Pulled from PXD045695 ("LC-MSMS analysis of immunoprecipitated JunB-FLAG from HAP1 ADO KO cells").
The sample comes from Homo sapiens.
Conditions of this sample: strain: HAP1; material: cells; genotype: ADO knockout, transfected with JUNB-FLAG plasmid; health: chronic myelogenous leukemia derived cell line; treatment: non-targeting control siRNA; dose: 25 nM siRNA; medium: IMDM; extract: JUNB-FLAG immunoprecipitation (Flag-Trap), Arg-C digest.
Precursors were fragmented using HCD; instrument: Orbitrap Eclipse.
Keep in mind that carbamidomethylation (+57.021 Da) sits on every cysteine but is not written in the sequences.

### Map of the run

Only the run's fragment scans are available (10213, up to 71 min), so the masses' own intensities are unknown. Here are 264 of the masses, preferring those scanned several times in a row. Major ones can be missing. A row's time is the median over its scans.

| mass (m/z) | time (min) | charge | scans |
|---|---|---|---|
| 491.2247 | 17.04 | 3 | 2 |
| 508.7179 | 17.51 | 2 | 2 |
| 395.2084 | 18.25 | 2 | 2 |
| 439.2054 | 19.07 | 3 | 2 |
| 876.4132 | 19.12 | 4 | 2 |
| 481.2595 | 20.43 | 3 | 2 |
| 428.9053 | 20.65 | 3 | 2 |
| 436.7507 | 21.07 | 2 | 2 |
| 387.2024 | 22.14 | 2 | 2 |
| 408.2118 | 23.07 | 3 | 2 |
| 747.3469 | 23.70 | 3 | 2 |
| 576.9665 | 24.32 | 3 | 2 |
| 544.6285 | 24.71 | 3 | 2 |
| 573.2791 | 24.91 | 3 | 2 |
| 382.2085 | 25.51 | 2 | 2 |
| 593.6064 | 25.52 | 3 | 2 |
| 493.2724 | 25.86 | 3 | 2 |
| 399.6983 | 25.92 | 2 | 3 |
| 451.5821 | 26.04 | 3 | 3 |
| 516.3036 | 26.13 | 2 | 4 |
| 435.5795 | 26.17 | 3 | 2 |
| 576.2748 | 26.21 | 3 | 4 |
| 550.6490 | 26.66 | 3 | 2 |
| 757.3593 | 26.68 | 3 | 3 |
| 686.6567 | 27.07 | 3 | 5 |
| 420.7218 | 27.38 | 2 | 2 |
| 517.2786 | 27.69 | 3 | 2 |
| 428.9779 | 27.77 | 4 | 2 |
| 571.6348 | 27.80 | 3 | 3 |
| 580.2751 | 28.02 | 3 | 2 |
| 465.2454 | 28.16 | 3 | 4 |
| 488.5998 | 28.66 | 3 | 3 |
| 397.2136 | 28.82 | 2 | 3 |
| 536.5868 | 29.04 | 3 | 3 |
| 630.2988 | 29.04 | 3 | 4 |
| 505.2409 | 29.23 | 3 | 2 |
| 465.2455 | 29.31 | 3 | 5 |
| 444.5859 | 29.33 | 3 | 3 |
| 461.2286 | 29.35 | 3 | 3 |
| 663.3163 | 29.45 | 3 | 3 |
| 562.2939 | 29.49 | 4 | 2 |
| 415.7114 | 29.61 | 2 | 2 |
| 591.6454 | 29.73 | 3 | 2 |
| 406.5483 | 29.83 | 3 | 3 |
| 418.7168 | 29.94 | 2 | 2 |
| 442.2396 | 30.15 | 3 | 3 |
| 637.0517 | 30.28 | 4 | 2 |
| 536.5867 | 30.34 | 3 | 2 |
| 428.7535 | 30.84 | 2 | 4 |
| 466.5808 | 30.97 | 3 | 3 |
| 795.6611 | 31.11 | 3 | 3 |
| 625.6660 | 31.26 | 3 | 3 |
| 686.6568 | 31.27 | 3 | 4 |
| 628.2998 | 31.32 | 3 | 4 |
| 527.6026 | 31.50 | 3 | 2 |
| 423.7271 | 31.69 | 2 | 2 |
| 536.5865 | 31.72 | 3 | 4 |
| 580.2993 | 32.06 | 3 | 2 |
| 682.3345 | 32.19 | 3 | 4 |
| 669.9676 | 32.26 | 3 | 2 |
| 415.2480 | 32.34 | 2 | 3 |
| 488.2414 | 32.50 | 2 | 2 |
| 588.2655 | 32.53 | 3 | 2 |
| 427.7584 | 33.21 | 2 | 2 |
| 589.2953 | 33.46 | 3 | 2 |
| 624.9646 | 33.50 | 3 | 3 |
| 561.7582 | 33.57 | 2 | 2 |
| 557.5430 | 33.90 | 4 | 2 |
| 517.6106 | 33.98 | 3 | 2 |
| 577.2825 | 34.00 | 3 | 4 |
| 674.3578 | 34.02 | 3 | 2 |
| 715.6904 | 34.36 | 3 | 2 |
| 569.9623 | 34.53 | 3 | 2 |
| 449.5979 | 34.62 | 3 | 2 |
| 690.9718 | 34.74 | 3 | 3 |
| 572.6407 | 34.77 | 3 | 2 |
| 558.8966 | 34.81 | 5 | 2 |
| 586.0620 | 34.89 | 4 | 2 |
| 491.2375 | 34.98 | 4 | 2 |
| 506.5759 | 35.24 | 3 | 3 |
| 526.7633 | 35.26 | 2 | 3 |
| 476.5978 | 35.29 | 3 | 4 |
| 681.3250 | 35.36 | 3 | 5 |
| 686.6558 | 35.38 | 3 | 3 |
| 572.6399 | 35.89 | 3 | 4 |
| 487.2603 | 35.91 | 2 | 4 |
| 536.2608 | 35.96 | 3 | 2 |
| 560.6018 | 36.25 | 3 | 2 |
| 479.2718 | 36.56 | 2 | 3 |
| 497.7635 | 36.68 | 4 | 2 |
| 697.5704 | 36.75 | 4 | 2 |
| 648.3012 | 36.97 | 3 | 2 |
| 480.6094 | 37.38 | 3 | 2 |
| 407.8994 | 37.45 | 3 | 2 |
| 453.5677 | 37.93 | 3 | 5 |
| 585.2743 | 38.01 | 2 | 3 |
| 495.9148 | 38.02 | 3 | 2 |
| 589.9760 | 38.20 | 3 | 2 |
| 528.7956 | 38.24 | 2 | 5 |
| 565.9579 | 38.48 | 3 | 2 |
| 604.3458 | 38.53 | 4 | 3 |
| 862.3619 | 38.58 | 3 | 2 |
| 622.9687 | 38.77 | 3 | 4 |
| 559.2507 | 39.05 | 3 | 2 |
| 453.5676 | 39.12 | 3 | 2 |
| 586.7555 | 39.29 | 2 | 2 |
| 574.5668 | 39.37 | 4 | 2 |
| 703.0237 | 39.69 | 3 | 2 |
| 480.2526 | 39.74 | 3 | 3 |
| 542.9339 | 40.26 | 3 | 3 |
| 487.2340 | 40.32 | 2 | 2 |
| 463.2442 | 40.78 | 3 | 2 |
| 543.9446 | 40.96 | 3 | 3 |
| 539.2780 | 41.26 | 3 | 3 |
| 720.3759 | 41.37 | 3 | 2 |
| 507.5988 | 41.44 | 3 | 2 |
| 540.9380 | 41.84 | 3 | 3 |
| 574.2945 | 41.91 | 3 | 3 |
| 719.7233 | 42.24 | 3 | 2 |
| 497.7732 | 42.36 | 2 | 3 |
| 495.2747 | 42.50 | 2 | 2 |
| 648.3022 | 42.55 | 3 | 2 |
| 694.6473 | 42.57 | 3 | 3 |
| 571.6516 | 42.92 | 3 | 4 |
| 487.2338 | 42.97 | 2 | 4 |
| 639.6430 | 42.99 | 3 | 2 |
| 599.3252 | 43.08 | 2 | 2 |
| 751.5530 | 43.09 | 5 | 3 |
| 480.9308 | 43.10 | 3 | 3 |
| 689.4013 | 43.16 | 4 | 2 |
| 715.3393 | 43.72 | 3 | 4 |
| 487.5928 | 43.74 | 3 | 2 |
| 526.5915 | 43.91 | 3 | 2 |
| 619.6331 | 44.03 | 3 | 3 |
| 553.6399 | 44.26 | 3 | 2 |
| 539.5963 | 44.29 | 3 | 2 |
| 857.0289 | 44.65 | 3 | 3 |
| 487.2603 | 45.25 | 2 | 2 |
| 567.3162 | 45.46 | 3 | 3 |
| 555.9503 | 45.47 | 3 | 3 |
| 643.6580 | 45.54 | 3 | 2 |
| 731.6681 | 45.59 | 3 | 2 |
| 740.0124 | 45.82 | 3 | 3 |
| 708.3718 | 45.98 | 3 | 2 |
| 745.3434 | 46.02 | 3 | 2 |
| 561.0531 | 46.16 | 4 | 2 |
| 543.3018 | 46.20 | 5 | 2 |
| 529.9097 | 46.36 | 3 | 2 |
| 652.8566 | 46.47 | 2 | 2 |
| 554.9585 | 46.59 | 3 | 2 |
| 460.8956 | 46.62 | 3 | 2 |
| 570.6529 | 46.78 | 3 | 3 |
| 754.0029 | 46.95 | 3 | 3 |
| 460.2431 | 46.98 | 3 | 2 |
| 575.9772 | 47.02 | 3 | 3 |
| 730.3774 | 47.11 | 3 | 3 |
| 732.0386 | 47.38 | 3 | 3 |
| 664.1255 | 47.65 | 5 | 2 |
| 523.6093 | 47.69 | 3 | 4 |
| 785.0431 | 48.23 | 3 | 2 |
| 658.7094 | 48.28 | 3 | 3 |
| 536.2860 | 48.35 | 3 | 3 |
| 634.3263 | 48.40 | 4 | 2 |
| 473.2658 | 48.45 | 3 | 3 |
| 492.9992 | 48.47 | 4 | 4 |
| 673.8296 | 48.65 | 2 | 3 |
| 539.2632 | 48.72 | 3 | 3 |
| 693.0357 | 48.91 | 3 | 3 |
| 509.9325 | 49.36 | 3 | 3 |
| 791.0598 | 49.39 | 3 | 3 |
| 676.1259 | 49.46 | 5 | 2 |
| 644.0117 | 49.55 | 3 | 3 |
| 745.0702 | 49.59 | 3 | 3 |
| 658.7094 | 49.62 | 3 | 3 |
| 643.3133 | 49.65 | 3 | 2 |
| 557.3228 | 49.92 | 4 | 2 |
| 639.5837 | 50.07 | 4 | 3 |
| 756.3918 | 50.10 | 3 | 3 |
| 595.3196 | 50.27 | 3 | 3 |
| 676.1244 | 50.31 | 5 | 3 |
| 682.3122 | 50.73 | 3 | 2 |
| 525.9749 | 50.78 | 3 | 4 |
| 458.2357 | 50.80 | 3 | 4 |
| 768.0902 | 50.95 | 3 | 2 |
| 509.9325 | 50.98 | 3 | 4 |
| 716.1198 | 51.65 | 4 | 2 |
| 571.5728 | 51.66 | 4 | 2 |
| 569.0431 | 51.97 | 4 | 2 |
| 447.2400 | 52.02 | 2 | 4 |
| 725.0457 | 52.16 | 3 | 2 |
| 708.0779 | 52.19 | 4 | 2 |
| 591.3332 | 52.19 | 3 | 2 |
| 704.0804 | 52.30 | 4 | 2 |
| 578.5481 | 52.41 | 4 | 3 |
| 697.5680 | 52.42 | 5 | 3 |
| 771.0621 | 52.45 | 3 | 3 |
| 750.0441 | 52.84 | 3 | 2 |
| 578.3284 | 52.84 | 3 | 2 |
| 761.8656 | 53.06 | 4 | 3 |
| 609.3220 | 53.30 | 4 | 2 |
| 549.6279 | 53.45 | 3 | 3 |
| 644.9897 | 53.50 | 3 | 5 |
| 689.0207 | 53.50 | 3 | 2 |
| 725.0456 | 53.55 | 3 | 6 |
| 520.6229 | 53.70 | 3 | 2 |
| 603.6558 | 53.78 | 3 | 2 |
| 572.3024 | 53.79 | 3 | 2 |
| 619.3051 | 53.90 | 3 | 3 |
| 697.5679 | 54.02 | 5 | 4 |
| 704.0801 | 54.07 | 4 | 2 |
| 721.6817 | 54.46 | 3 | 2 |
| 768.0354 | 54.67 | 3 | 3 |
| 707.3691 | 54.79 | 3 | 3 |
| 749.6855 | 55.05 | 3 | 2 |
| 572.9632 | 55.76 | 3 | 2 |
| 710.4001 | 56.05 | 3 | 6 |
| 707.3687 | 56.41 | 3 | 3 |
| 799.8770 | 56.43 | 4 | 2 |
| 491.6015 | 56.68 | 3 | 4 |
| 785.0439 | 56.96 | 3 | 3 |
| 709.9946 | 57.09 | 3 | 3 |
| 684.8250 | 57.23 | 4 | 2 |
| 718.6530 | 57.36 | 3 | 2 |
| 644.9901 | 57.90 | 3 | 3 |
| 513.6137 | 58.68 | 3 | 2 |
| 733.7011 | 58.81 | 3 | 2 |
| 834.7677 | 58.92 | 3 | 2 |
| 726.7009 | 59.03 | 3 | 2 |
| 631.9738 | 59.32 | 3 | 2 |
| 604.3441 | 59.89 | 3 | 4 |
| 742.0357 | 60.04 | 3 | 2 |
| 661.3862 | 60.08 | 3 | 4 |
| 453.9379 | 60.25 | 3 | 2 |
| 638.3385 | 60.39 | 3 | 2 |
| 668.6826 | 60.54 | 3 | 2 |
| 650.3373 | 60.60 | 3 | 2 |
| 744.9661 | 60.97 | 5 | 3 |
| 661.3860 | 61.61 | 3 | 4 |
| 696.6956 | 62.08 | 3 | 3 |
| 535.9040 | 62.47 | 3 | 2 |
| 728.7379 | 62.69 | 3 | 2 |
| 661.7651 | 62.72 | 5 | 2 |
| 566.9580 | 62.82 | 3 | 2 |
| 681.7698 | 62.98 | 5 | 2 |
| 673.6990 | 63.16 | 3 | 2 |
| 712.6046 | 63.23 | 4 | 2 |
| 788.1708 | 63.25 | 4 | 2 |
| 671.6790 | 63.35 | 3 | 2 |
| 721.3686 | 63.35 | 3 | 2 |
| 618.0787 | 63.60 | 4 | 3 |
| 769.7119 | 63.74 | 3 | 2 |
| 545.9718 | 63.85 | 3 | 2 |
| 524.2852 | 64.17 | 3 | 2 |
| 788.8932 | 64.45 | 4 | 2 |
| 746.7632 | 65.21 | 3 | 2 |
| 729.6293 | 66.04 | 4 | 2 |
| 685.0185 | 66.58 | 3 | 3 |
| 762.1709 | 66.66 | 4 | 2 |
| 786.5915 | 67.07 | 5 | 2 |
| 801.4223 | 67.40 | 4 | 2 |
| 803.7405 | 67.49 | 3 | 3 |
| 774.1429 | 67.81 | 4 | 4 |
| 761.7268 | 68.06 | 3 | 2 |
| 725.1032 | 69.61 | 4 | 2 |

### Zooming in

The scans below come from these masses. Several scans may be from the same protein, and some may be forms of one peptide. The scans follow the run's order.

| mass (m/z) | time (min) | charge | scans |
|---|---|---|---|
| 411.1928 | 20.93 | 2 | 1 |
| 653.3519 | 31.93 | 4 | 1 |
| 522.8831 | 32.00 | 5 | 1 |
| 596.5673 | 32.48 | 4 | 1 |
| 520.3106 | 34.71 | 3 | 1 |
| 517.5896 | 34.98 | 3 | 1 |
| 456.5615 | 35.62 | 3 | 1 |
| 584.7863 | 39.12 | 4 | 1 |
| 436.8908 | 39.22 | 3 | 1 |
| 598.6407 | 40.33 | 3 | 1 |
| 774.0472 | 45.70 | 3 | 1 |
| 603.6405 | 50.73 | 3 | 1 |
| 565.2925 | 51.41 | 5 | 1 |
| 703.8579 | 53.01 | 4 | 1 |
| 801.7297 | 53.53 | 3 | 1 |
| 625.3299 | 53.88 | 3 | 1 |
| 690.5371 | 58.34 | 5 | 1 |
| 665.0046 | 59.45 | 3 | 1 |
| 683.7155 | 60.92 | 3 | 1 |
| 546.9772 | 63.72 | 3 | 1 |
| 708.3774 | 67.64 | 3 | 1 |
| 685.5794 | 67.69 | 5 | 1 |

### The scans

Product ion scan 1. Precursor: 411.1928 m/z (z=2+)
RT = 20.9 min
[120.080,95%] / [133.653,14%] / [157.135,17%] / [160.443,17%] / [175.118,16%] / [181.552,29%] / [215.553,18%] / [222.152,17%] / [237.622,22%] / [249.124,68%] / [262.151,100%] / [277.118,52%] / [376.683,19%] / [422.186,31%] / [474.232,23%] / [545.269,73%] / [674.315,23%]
Ions assigned: 175.118 (y1+) | 262.151 (y2+) | 474.232 (y4+) | 237.622 (y4++) | 545.269 (y5+) | 674.315 (y6+) | 277.118 (b2+) | 249.124 (a2+) | 120.080 (F immonium)
Top hit: FEAPDSR, 99%
Protein: Protein KTI12 homolog (KTI12, Q96EK9)

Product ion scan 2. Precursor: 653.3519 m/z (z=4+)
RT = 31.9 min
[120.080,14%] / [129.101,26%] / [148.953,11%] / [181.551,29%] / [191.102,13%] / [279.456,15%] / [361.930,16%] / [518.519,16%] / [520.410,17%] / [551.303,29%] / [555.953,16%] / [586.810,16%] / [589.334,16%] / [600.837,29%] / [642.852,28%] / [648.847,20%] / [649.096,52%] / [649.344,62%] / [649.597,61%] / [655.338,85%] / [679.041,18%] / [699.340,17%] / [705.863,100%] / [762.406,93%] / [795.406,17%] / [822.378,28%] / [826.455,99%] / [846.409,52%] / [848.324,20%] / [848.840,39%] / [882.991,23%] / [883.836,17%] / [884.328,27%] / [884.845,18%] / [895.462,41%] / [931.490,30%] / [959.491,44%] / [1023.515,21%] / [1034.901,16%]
Ions assigned: 586.810 (y10++) | 655.338 (y11++) | 705.863 (y12++) | 762.406 (y13++) | 826.455 (y14++) | 551.303 (y14+++) | 882.991 (y15++) | 699.340 (b6+) | 846.409 (b7+) | 959.491 (b8+) | 600.837 (b10++) | 642.852 (b11-NH3++) | 648.847 (parent-H2O++++) | 649.096 (parent-NH3++++) | 120.080 (F immonium) | 649.344 (parent-NH3++++ isotope) | 649.597 (parent-NH3++++ 2nd isotope)
Top hit: ARVEENFLKLTHVQRQEAAQSR, 90%
Protein: PAT complex subunit CCDC47 (CCDC47, Q96A33)

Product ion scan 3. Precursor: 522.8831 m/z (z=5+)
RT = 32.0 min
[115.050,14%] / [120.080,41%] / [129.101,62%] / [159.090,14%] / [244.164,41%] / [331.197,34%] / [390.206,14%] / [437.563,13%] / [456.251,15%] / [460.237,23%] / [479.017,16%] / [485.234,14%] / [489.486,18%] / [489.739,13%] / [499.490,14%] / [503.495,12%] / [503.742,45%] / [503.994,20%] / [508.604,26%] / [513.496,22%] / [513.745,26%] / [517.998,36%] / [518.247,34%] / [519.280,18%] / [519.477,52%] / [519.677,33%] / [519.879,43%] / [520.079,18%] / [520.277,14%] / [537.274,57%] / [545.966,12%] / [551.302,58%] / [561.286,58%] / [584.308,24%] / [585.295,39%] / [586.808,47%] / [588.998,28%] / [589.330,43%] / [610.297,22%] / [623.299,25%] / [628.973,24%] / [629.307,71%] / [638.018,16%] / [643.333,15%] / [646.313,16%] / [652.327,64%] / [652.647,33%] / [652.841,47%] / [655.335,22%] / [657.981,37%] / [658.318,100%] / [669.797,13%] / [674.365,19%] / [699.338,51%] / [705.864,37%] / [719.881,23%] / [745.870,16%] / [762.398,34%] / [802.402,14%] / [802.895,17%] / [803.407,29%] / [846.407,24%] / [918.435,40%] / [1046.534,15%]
Same neutral mass as scan 2, in a different charge state and at about the same time. Shared peaks include scan 2's b6+, b7+, y10++, y11++, y12++, y13++ and y14+++.
Ions assigned: 390.206 (y3+) | 537.274 (y9++) | 586.808 (y10++) | 655.335 (y11++) | 705.864 (y12++) | 762.398 (y13++) | 508.604 (y13+++) | 551.302 (y14+++) | 588.998 (y15+++) | 638.018 (y16+++) | 456.251 (b4+) | 585.295 (b5+) | 699.338 (b6+) | 846.407 (b7+) | 719.881 (b12++) | 519.280 (parent-H2O^5) | 519.477 (parent-NH3^5) | 120.080 (F immonium) | 519.677 (parent-NH3^5 isotope) | 519.879 (parent-NH3^5 2nd isotope) | 520.079 (parent-NH3^5 3rd isotope) | 589.330 (y15+++ isotope)
Top hit: ARVEENFLKLTHVQRQEAAQSR, 99%
Protein: PAT complex subunit CCDC47 (CCDC47, Q96A33)

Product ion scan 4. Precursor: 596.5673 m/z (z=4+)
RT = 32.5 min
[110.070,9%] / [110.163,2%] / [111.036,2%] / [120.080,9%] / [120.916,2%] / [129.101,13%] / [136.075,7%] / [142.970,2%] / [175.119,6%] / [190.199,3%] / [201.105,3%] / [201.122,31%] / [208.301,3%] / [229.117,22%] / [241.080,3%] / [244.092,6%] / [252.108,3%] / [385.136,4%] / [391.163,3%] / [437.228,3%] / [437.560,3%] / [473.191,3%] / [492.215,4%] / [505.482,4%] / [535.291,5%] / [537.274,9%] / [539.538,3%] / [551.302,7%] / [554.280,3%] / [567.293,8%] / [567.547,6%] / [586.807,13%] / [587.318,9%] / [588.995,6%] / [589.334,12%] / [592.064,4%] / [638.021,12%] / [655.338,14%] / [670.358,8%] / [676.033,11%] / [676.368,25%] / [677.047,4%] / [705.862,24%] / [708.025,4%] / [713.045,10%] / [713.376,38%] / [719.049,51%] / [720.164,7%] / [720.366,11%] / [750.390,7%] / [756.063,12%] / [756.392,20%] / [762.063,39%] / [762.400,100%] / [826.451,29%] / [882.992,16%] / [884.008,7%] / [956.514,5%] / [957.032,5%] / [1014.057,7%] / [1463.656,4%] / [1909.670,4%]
Against scan 2, the neutral mass is about 227.14 Da lighter. Shared peaks include that scan's y10++, y11++, y12++, y13++, y14++, y14+++ and y15++.
Ions assigned: 175.119 (y1+) | 537.274 (y9++) | 586.807 (y10++) | 655.338 (y11++) | 437.228 (y11+++) | 705.862 (y12++) | 762.400 (y13++) | 826.451 (y14++) | 551.302 (y14+++) | 882.992 (y15++) | 588.995 (y15+++) | 638.021 (y16+++) | 676.033 (y17+++) | 719.049 (y18+++) | 539.538 (y18++++) | 762.063 (y19+++) | 229.117 (b2+) | 201.122 (a2+) | 592.064 (parent-H2O++++) | 244.092 (int. EN) | 110.070 (H immonium) | 120.080 (F immonium) | 437.560 (y11+++ isotope) | 589.334 (y15+++ isotope) | 676.368 (y17+++ isotope)
Top hit: VEENFLKLTHVQRQEAAQSR, 99%
Protein: PAT complex subunit CCDC47 (CCDC47, Q96A33)

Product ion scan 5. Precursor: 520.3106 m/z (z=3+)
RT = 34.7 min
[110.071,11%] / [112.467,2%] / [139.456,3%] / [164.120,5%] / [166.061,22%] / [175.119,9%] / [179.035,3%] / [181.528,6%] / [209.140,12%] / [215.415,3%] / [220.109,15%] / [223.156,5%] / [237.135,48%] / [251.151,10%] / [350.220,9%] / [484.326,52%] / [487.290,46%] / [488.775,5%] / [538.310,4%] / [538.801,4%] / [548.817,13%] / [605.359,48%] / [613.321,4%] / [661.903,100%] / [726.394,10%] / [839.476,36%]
Ions assigned: 175.119 (y1+) | 484.326 (y4+) | 548.817 (y10++) | 605.359 (y11++) | 661.903 (y12++) | 487.290 (y13+++) | 237.135 (b2+) | 350.220 (b3+) | 538.310 (b10++) | 209.140 (a2+) | 223.156 (int. HL-CO) | 251.151 (int. HL) | 110.071 (H immonium)
Top hit: VHLLGRVGQDPVLR, 90%
Protein: Single-stranded DNA-binding protein, mitochondrial (SSBP1, Q04837)

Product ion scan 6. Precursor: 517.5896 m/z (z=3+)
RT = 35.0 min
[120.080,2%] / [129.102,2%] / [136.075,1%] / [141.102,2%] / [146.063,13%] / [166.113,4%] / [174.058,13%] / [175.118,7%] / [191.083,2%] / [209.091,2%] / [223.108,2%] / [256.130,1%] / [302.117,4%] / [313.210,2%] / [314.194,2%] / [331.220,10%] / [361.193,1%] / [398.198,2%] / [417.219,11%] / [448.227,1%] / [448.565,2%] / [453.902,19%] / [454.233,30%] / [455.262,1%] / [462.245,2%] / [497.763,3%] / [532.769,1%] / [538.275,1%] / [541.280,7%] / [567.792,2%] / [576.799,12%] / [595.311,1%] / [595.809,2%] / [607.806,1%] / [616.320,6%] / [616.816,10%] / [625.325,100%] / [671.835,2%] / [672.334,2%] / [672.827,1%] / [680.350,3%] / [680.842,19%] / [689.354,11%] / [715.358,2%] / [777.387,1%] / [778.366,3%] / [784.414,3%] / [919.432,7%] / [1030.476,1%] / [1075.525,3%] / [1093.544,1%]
Ions assigned: 175.118 (y1+) | 331.220 (y2+) | 166.113 (y2++) | 398.198 (y5++) | 462.245 (y6++) | 497.763 (y7++) | 541.280 (y8++) | 576.799 (y9++) | 625.325 (y10++) | 417.219 (y10+++) | 689.354 (y11++) | 174.058 (b1+) | 302.117 (b2+) | 313.210 (y2-H2O+) | 314.194 (y2-NH3+) | 778.366 (y5-NH3+) | 532.769 (y8-NH3++) | 567.792 (y9-H2O++) | 616.320 (y10-H2O++) | 616.816 (y10-NH3++) | 680.350 (y11-H2O++) | 680.842 (y11-NH3++) | 146.063 (a1+) | 256.130 (int. PAS) | 455.262 (int. PASAK) | 136.075 (Y immonium)
Top hit: [Acetyl]-MQPASAKWYDRR, 99%
Protein: Prostaglandin E synthase 3 (PTGES3, Q15185)

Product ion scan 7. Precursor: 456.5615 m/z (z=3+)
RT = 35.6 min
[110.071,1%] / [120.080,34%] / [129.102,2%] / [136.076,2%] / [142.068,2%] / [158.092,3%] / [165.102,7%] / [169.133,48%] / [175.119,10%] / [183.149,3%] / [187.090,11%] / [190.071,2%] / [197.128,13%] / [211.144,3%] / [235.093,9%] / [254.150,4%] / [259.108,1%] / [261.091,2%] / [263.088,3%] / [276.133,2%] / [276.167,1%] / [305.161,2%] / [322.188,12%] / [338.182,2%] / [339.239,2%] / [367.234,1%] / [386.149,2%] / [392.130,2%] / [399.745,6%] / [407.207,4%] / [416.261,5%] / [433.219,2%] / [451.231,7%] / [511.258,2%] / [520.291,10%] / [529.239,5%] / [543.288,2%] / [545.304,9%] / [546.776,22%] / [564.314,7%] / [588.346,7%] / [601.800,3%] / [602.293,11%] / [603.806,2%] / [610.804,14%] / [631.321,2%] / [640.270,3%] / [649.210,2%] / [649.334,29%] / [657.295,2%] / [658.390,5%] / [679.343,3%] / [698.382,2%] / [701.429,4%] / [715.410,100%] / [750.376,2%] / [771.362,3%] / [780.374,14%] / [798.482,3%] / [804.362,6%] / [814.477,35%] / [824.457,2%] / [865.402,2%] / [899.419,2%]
Ions assigned: 175.119 (y1+) | 322.188 (y2+) | 451.231 (y3+) | 564.314 (y4+) | 679.343 (y5+) | 750.376 (y6+) | 865.402 (y7+) | 511.258 (y8++) | 546.776 (y9++) | 610.804 (y10++) | 276.133 (b2+) | 804.362 (b7+) | 158.092 (y1-NH3+) | 305.161 (y2-NH3+) | 433.219 (y3-H2O+) | 601.800 (y10-H2O++) | 602.293 (y10-NH3++) | 259.108 (b2-NH3+) | 120.080 (F immonium)
Top hit: FQARDADIEFR, 99%
Protein: Poly(ADP-ribose) glycohydrolase (PARG, Q86W56)

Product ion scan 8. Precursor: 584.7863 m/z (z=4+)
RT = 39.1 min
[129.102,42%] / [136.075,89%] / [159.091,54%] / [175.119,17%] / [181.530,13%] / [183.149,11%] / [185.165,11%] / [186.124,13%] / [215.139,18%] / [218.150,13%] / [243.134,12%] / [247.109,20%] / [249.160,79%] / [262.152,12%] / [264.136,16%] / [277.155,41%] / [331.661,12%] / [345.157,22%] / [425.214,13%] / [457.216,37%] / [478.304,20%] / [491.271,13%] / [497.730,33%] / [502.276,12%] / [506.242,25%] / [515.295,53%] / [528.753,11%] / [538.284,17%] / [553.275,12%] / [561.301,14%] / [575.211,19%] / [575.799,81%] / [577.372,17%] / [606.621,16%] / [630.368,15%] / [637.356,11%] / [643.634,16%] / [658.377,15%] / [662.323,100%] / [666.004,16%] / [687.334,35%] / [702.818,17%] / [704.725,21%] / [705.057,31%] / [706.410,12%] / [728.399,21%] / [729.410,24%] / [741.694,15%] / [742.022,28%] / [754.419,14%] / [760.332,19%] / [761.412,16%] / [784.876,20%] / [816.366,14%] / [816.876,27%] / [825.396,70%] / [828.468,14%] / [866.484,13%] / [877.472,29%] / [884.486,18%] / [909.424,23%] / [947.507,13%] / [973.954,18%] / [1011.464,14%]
Ions assigned: 175.119 (y1+) | 502.276 (y4+) | 630.368 (y5+) | 702.818 (y11++) | 760.332 (y12++) | 816.876 (y13++) | 909.424 (y15++) | 606.621 (y15+++) | 973.954 (y16++) | 687.334 (y17+++) | 741.694 (y18+++) | 277.155 (b2+) | 784.876 (y13-CH4SO++) | 249.160 (a2+) | 136.075 (Y immonium) | 742.022 (y18+++ isotope)
Top hit: IYLEGKIDYGEYM[Oxidation]DKNNVR, 99%
Protein: Single-stranded DNA-binding protein, mitochondrial (SSBP1, Q04837)

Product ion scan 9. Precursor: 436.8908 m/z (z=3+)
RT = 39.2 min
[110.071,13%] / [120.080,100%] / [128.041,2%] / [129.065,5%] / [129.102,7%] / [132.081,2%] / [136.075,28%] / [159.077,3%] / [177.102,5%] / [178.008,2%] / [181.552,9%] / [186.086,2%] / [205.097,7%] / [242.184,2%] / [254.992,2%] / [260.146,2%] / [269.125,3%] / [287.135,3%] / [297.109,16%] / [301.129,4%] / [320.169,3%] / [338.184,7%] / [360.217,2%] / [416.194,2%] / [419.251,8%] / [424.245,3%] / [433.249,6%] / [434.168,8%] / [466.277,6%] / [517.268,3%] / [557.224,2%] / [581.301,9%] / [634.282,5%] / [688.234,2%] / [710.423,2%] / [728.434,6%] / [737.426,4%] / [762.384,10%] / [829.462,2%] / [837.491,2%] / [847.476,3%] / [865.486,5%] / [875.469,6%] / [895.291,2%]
Ions assigned: 297.109 (y2+) | 434.168 (y3+) | 634.282 (y5+) | 762.384 (y6+) | 875.469 (y7+) | 517.268 (y9++) | 581.301 (y11++) | 205.097 (b2+) | 416.194 (b5-H2O+) | 177.102 (a2+) | 129.065 (int. GA) | 159.077 (int. GT) | 287.135 (int. GAGT) | 301.129 (int. HY) | 338.184 (int. SLH) | 466.277 (int. KSLH) | 110.071 (H immonium) | 120.080 (F immonium) | 136.075 (Y immonium)
Top hit: FGAGTLKSLHYD, 99%
Protein: Rab-like protein 3 (RABL3, Q5HYI8)

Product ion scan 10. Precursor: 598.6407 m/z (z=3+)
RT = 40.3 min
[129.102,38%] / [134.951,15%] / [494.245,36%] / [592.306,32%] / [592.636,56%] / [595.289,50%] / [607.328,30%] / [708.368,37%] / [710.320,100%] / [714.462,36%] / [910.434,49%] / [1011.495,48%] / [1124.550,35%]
Ions assigned: 494.245 (y4+) | 595.289 (y5+) | 710.320 (y6+) | 910.434 (y8+) | 1011.495 (y9+) | 1124.550 (y10+) | 592.636 (parent-H2O+++)
Top hit: QDLQGKITSLDTSTMR, 90%
Protein: Nuclear receptor coactivator 2 (NCOA2, Q15596)

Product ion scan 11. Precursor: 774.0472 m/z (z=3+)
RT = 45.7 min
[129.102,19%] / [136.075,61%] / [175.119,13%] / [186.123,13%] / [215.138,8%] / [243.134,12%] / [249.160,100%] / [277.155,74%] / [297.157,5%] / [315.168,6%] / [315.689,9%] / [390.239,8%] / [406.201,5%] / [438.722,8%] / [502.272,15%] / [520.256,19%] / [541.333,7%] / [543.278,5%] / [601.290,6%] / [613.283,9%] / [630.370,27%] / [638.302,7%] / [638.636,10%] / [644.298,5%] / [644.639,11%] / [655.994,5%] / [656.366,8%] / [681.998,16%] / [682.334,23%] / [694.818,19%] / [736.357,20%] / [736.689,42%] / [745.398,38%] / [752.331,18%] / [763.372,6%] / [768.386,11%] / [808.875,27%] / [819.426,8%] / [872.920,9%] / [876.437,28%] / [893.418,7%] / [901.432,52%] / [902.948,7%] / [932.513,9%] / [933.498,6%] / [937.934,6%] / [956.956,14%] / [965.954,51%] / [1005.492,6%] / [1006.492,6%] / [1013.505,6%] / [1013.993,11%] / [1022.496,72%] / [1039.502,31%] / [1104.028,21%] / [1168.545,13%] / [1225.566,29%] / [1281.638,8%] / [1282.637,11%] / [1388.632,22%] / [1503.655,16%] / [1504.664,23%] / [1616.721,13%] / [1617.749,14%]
Relative to scan 8, the neutral mass is about 16.00 Da lighter. The peaks in common include scan 8's b2+, y1+, y4+ and y5+. Moved by the same mass, divided by the ion's charge: scan 8's y11++ to 694.818, y12++ to 752.331, y13++ to 808.875, y15++ to 901.432, y16++ to 965.954.
Ions assigned: 175.119 (y1+) | 502.272 (y4+) | 630.370 (y5+) | 315.689 (y5++) | 745.398 (y6+) | 876.437 (y7+) | 438.722 (y7++) | 1039.502 (y8+) | 520.256 (y8++) | 1168.545 (y9+) | 1225.566 (y10+) | 613.283 (y10++) | 1388.632 (y11+) | 694.818 (y11++) | 1503.655 (y12+) | 752.331 (y12++) | 808.875 (y13++) | 872.920 (y14++) | 901.432 (y15++) | 965.954 (y16++) | 1022.496 (y17++) | 681.998 (y17+++) | 1104.028 (y18++) | 736.357 (y18+++) | 277.155 (b2+) | 390.239 (b3+) | 932.513 (b8+) | 1281.638 (b11+) | 956.956 (y16-H2O++) | 249.160 (a2+) | 186.123 (int. GK) | 215.138 (int. LE-CO) | 243.134 (int. LE) | 297.157 (int. EGK-H2O) | 315.168 (int. EGK) | 406.201 (int. YLE) | 136.075 (Y immonium) | 682.334 (y17+++ isotope) | 736.689 (y18+++ isotope) | 1282.637 (b11+ isotope) | 1504.664 (y12+ isotope)
Top hit: IYLEGKIDYGEYMDKNNVR, 99%
Protein: Single-stranded DNA-binding protein, mitochondrial (SSBP1, Q04837)

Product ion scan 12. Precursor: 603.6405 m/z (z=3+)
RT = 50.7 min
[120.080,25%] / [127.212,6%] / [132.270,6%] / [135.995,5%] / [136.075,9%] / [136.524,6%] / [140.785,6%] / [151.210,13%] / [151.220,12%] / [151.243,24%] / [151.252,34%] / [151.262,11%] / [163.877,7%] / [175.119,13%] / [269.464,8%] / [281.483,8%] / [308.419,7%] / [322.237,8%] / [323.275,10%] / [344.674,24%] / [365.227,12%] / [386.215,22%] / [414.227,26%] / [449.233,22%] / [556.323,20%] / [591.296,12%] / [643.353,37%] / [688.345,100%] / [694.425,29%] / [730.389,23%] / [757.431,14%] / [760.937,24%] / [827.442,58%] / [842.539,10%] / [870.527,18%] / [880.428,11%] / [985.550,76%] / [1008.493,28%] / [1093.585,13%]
Ions assigned: 175.119 (y1+) | 591.296 (y5+) | 688.345 (y6+) | 344.674 (y6++) | 880.428 (b7+) | 1008.493 (b8+) | 120.080 (F immonium) | 136.075 (Y immonium)
Top hit: YFLREGNQIPGFPDR, 90%
Protein: Rab-like protein 3 (RABL3, Q5HYI8)

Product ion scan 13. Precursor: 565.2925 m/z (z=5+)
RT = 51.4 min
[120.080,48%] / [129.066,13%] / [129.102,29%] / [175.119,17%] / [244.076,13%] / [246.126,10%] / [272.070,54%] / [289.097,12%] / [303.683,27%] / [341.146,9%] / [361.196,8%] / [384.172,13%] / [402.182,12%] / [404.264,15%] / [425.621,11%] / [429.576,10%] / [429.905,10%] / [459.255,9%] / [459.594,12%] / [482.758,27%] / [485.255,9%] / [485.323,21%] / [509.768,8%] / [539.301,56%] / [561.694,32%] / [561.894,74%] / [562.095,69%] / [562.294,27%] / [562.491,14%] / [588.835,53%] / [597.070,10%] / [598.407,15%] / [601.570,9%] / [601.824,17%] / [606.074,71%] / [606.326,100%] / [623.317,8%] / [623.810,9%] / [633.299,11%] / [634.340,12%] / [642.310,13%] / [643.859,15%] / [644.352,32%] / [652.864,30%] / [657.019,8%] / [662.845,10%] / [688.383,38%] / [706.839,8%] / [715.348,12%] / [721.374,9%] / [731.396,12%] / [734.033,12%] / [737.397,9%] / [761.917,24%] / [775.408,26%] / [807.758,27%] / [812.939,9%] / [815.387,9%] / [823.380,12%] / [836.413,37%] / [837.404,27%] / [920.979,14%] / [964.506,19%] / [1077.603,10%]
Ions assigned: 175.119 (y1+) | 404.264 (y3+) | 303.683 (y5++) | 361.196 (y6++) | 836.413 (y7+) | 964.506 (y8+) | 482.758 (y8++) | 1077.603 (y9+) | 539.301 (y9++) | 588.835 (y10++) | 652.864 (y11++) | 688.383 (y12++) | 459.255 (y12+++) | 761.917 (y13++) | 775.408 (y20+++) | 807.758 (y21+++) | 289.097 (b2+) | 402.182 (b3+) | 643.859 (y11-H2O++) | 644.352 (y11-NH3++) | 272.070 (b2-NH3+) | 384.172 (b3-H2O+) | 837.404 (b7-H2O+) | 642.310 (b11-NH3++) | 715.348 (b12-H2O++) | 815.387 (b14-NH3++) | 920.979 (b16-H2O++) | 561.694 (parent-H2O^5) | 561.894 (parent-NH3^5) | 341.146 (int. PDQ) | 120.080 (F immonium) | 459.594 (y12+++ isotope) | 562.095 (parent-NH3^5 isotope) | 562.294 (parent-NH3^5 2nd isotope) | 562.491 (parent-NH3^5 3rd isotope)
Top hit: QCLPDQLKDTTFAQVLKDDTTTKR, 99%
Protein: CCR4-NOT transcription complex subunit 9 (CNOT9, Q92600)

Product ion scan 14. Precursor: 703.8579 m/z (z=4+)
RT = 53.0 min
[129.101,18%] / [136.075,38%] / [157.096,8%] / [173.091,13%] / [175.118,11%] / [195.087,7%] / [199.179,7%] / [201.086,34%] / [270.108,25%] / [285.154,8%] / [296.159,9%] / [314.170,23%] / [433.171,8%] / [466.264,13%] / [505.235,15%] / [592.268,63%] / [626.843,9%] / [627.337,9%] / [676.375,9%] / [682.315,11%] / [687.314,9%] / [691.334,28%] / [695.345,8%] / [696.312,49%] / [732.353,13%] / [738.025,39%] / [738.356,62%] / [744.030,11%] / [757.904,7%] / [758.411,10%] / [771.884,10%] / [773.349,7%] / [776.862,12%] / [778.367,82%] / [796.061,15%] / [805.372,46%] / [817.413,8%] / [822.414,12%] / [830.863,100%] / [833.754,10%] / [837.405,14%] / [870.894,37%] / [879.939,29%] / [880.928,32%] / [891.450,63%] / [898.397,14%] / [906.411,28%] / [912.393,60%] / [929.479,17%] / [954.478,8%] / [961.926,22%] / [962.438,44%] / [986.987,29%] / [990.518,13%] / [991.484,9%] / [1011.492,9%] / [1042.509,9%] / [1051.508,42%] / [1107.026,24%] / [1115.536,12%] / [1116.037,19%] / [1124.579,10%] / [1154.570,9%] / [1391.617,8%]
Ions assigned: 175.118 (y1+) | 817.413 (y6+) | 954.478 (y7+) | 1011.492 (y8+) | 1124.579 (y9+) | 626.843 (y10++) | 676.375 (y11++) | 757.904 (y12++) | 879.939 (y14++) | 929.479 (y15++) | 986.987 (y16++) | 1051.508 (y17++) | 1115.536 (y18++) | 744.030 (y18+++) | 796.061 (y20+++) | 833.754 (y21+++) | 201.086 (b2+) | 314.170 (b3+) | 837.405 (b22+++) | 1042.509 (y17-H2O++) | 1107.026 (y18-NH3++) | 296.159 (b3-H2O+) | 466.264 (b5-H2O+) | 173.091 (a2+) | 285.154 (int. GVQ) | 136.075 (Y immonium) | 758.411 (y12++ isotope) | 1116.037 (y18++ isotope)
Top hit: EALLGVQEDVDEYVKLGHEEQQKR, 99%
Protein: Reticulocalbin-2 (RCN2, Q14257)
Likely also present: HGMFLVRDSSTCPGDYVLSVSENSR, 4+, precursor 704.08. Ions: 195.087 (b2+) | 505.235 (y4+) | 592.268 (y5+) | 691.334 (y6+) | 778.367 (y7+) | 891.450 (y8+) | 990.518 (y9+) | 1391.617 (b12+)

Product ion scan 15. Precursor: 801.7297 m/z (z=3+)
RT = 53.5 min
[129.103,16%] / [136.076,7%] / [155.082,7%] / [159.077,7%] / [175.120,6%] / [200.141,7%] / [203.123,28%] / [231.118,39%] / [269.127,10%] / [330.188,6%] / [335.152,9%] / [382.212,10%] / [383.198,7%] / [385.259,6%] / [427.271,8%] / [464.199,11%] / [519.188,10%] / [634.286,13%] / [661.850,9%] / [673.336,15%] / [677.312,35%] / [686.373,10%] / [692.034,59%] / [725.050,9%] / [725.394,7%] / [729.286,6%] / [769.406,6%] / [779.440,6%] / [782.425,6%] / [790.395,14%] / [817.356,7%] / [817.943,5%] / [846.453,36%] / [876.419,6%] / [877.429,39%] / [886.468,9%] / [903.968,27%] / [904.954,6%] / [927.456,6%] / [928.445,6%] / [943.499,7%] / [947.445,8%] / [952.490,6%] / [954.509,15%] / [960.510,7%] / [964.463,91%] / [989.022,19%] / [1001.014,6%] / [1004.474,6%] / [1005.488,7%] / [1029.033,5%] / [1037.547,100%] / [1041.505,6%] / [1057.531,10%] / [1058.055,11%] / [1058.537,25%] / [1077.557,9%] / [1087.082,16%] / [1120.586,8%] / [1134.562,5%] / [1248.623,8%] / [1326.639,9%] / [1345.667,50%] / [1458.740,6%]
Ions assigned: 175.120 (y1+) | 335.152 (y2+) | 464.199 (y3+) | 677.312 (y5+) | 790.395 (y6+) | 877.429 (y7+) | 964.463 (y8+) | 1077.557 (y9+) | 1248.623 (y11+) | 1345.667 (y12+) | 673.336 (y12++) | 1458.740 (y13+) | 886.468 (y16++) | 1057.531 (y19++) | 159.077 (b2+) | 519.188 (b5+) | 817.356 (b8+) | 1058.537 (b10+) | 1326.639 (b13+) | 947.445 (y8-NH3+) | 729.286 (b7-NH3+) | 927.456 (b9-H2O+) | 1041.505 (b10-NH3+) | 269.127 (int. PGN) | 382.212 (int. LPGN) | 427.271 (int. LNAK)
Top hit: TGMNDLNAKLPGNISSLNVECR, 99%
Protein: Poly(ADP-ribose) glycohydrolase (PARG, Q86W56)

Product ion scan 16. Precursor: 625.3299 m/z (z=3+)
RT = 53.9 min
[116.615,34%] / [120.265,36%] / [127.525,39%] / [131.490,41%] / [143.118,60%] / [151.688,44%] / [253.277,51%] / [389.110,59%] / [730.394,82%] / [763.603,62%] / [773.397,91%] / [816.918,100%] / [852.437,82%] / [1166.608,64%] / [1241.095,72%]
Ions assigned: 773.397 (y13++) | 816.918 (y14++) | 852.437 (y15++) | 143.118 (a2+)
Top hit: GLASSPEDRDQGLFLLR, 60%
Protein: Mitogen-activated protein kinase kinase kinase 15 (MAP3K15, Q6ZN16), if the peptide is right

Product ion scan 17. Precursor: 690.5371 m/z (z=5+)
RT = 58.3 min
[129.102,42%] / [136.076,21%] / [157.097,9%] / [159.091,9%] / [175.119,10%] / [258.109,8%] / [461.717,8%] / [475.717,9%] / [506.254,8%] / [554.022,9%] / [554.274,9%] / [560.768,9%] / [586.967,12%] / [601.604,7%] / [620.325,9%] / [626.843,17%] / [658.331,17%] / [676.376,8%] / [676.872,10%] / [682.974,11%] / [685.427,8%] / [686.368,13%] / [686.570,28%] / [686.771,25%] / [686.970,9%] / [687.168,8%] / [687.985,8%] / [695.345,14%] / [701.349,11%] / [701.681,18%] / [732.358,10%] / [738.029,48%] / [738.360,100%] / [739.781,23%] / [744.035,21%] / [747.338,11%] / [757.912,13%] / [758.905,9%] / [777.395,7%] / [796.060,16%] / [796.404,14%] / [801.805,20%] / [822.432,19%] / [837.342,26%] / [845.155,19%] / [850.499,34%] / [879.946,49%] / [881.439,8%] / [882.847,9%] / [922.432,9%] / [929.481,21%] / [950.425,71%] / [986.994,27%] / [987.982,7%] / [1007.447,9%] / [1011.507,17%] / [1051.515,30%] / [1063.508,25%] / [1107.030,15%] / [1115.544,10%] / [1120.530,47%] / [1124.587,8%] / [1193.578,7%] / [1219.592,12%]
Against scan 14, this peptide measures about 636.25 Da heavier. The peaks in common include scan 14's y12++, y14++, y15++, y16++, y17++, y18++, y18+++ and y20+++. Moved by the same mass: that scan's b2+ to 837.342 (b7+ here), b3+ to 950.425 (b8+ here).
Ions assigned: 175.119 (y1+) | 1011.507 (y8+) | 506.254 (y8++) | 1124.587 (y9+) | 626.843 (y10++) | 676.376 (y11++) | 757.912 (y12++) | 822.432 (y13++) | 879.946 (y14++) | 586.967 (y14+++) | 929.481 (y15++) | 986.994 (y16++) | 658.331 (y16+++) | 1051.515 (y17++) | 701.349 (y17+++) | 1115.544 (y18++) | 744.035 (y18+++) | 1193.578 (y20++) | 796.060 (y20+++) | 837.342 (b7+) | 950.425 (b8+) | 475.717 (b8++) | 1063.508 (b9+) | 1120.530 (b10+) | 560.768 (b10++) | 1219.592 (b11+) | 1107.030 (y18-NH3++) | 922.432 (a8+) | 129.102 (int. GV-CO) | 157.097 (int. GV) | 258.109 (int. QE) | 136.076 (Y immonium) | 676.872 (y11++ isotope) | 701.681 (y17+++ isotope)
Top hit: SDYDREALLGVQEDVDEYVKLGHEEQQKR, 99%
Protein: Reticulocalbin-2 (RCN2, Q14257)

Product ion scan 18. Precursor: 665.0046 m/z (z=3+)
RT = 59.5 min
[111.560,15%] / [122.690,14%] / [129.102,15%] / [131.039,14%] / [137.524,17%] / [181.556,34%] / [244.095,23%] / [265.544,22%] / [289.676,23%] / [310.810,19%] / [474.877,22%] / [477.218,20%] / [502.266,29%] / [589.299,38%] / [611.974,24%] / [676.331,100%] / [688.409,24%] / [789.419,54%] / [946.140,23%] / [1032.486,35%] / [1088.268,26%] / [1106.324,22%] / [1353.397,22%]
Ions assigned: 502.266 (y4+) | 589.299 (y5+) | 676.331 (y6+) | 789.419 (y7+) | 244.095 (int. NE)
Top hit: EKIYQWINELSSPETR, 90%
Protein: CCR4-NOT transcription complex subunit 9 (CNOT9, Q92600)

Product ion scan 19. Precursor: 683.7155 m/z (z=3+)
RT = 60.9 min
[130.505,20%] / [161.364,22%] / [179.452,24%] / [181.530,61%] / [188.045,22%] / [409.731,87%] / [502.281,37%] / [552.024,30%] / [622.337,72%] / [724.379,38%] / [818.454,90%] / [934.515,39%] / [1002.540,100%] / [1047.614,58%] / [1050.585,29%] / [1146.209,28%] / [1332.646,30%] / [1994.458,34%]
Ions assigned: 622.337 (y5+) | 818.454 (y7+) | 409.731 (y7++) | 1002.540 (y9+) | 724.379 (b6+) | 934.515 (b8+) | 1047.614 (b9+)
Top hit: LSCLLHPIIPSPVINGYR, 90%
Protein: tRNA (uracil-5-)-methyltransferase homolog B (TRMT2B, Q96GJ1)

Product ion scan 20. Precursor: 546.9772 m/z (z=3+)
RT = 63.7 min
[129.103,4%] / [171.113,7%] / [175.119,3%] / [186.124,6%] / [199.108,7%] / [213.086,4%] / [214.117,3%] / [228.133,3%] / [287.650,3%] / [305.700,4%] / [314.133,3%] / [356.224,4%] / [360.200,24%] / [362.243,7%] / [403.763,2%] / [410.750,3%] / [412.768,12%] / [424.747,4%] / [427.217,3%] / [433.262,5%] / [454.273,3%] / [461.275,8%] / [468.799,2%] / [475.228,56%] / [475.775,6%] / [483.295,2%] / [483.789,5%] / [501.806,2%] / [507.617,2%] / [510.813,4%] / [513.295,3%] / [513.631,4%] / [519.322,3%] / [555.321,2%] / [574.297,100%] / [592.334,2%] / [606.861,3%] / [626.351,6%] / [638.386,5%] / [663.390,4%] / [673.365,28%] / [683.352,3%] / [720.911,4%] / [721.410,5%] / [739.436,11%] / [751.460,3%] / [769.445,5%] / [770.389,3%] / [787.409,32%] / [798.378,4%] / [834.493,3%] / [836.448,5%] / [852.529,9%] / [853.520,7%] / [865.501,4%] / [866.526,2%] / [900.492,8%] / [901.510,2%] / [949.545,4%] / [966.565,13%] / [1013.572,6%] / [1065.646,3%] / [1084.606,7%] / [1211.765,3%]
Ions assigned: 175.119 (y1+) | 360.200 (y3+) | 475.228 (y4+) | 574.297 (y5+) | 287.650 (y5++) | 673.365 (y6+) | 787.409 (y7+) | 900.492 (y8+) | 1013.572 (y9+) | 1084.606 (y10+) | 606.861 (y11++) | 663.390 (y12++) | 720.911 (y13++) | 769.445 (y14++) | 513.295 (y14+++) | 199.108 (b2+) | 314.133 (b3+) | 427.217 (b4+) | 555.321 (b5+) | 626.351 (b6+) | 739.436 (b7+) | 852.529 (b8+) | 966.565 (b9+) | 483.789 (b9++) | 1065.646 (b10+) | 770.389 (y7-NH3+) | 721.410 (b7-H2O+) | 834.493 (b8-H2O+) | 949.545 (b9-NH3+) | 171.113 (a2+) | 186.124 (int. NV-CO) | 213.086 (int. PD) | 214.117 (int. NV) | 228.133 (int. LN) | 638.386 (int. PDLKAL) | 513.631 (y14+++ isotope)
Top hit: TPDLKALLNVVDNAR, 99%
Protein: 5'-3' exonuclease PLD3 (PLD3, Q8IV08)

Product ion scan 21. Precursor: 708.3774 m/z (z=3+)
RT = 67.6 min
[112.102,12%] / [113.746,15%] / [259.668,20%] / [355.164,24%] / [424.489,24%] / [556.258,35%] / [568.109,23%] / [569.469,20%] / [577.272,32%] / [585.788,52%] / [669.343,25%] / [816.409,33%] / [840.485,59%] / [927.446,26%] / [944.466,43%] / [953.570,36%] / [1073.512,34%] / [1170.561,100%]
Ions assigned: 556.258 (y4+) | 669.343 (y5+) | 816.409 (y6+) | 944.466 (y7+) | 1073.512 (y8+) | 1170.561 (y9+) | 585.788 (y9++) | 840.485 (b8+) | 953.570 (b9+) | 927.446 (y7-NH3+) | 577.272 (y9-NH3++) | 355.164 (int. PEQ)
Top hit: LAKDVLAEIPEQFLSYMR, 90%
Protein: Copine-8 (CPNE8, Q86YQ8)

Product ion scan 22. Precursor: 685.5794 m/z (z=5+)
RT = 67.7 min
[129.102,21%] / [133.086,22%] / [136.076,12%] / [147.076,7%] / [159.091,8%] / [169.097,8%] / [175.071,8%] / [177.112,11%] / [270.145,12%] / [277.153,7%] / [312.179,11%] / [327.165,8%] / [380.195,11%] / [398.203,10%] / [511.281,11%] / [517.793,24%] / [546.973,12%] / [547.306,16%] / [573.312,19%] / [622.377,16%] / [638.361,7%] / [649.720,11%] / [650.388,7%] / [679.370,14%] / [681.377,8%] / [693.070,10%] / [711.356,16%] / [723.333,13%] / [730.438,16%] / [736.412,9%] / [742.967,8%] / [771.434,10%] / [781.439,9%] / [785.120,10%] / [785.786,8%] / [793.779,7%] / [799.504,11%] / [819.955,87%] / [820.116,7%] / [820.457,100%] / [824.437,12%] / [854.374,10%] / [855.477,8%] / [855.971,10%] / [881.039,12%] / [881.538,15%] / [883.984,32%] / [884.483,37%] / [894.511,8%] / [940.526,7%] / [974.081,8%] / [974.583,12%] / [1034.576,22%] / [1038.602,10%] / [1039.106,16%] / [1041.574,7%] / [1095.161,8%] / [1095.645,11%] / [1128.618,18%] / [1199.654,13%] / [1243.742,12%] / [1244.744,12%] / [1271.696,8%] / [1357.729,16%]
Ions assigned: 711.356 (y6+) | 824.437 (y7+) | 1034.576 (y9+) | 517.793 (y9++) | 638.361 (y11++) | 723.333 (b7+) | 854.374 (b8+) | 573.312 (y10-NH3++) | 136.076 (Y immonium)
Top hit: KDYTSGAMLTGELKKALIEVLQPLIAEHQAR, 60%
Protein: Tryptophan--tRNA ligase, cytoplasmic (WARS1, P23381), if the peptide is right

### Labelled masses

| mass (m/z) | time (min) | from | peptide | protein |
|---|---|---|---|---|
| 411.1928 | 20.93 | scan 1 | FEAPDSR | KTI12 |
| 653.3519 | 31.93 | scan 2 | ARVEENFLKLTHVQRQEAAQSR | CCDC47 |
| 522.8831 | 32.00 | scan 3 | ARVEENFLKLTHVQRQEAAQSR | CCDC47 |
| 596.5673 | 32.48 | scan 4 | VEENFLKLTHVQRQEAAQSR | CCDC47 |
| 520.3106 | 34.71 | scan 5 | VHLLGRVGQDPVLR | SSBP1 |
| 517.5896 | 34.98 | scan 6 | [Acetyl]-MQPASAKWYDRR | PTGES3 |
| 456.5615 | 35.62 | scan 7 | FQARDADIEFR | PARG |
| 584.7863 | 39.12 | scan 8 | IYLEGKIDYGEYM[Oxidation]DKNNVR | SSBP1 |
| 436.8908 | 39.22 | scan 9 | FGAGTLKSLHYD | RABL3 |
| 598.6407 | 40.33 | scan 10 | QDLQGKITSLDTSTMR | NCOA2 |
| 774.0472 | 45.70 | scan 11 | IYLEGKIDYGEYMDKNNVR | SSBP1 |
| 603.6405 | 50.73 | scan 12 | YFLREGNQIPGFPDR | RABL3 |
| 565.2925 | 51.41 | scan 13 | QCLPDQLKDTTFAQVLKDDTTTKR | CNOT9 |
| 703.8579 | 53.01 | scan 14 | EALLGVQEDVDEYVKLGHEEQQKR | RCN2 |
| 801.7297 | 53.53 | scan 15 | TGMNDLNAKLPGNISSLNVECR | PARG |
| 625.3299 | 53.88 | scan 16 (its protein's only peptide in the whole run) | GLASSPEDRDQGLFLLR (uncertain) | MAP3K15, if the peptide is right (rests on one peptide) |
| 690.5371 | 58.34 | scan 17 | SDYDREALLGVQEDVDEYVKLGHEEQQKR | RCN2 |
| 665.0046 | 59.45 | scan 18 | EKIYQWINELSSPETR | CNOT9 |
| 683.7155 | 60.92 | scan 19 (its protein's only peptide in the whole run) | LSCLLHPIIPSPVINGYR | TRMT2B (rests on one peptide) |
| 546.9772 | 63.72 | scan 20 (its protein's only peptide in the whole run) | TPDLKALLNVVDNAR | PLD3 (rests on one peptide) |
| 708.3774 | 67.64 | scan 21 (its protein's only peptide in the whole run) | LAKDVLAEIPEQFLSYMR | CPNE8 (rests on one peptide) |
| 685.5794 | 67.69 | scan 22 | KDYTSGAMLTGELKKALIEVLQPLIAEHQAR (uncertain) | WARS1, if the peptide is right |

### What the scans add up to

- Scans 2, 3 and 4: 2 peptides of PAT complex subunit CCDC47 (CCDC47, Q96A33). These scans cover residues 411-432 of its 483 residues.
- Scans 5, 8 and 11: 2 peptides of Single-stranded DNA-binding protein, mitochondrial (SSBP1, Q04837). These scans cover residues 33-46 and 108-126 of its 148 residues.
- Scans 7 and 15: 2 peptides of Poly(ADP-ribose) glycohydrolase (PARG, Q86W56). These scans cover residues 344-354 and 377-398 of its 976 residues.
- Scans 9 and 12: 2 peptides of Rab-like protein 3 (RABL3, Q5HYI8). These scans cover residues 208-222 and 225-236 of its 236 residues.
- Scans 13 and 18: 2 peptides of CCR4-NOT transcription complex subunit 9 (CNOT9, Q92600). These scans cover residues 20-35 and 251-274 of its 299 residues.
- Scans 14 and 17: 2 peptides of Reticulocalbin-2 (RCN2, Q14257). These scans cover residues 37-65 of its 317 residues.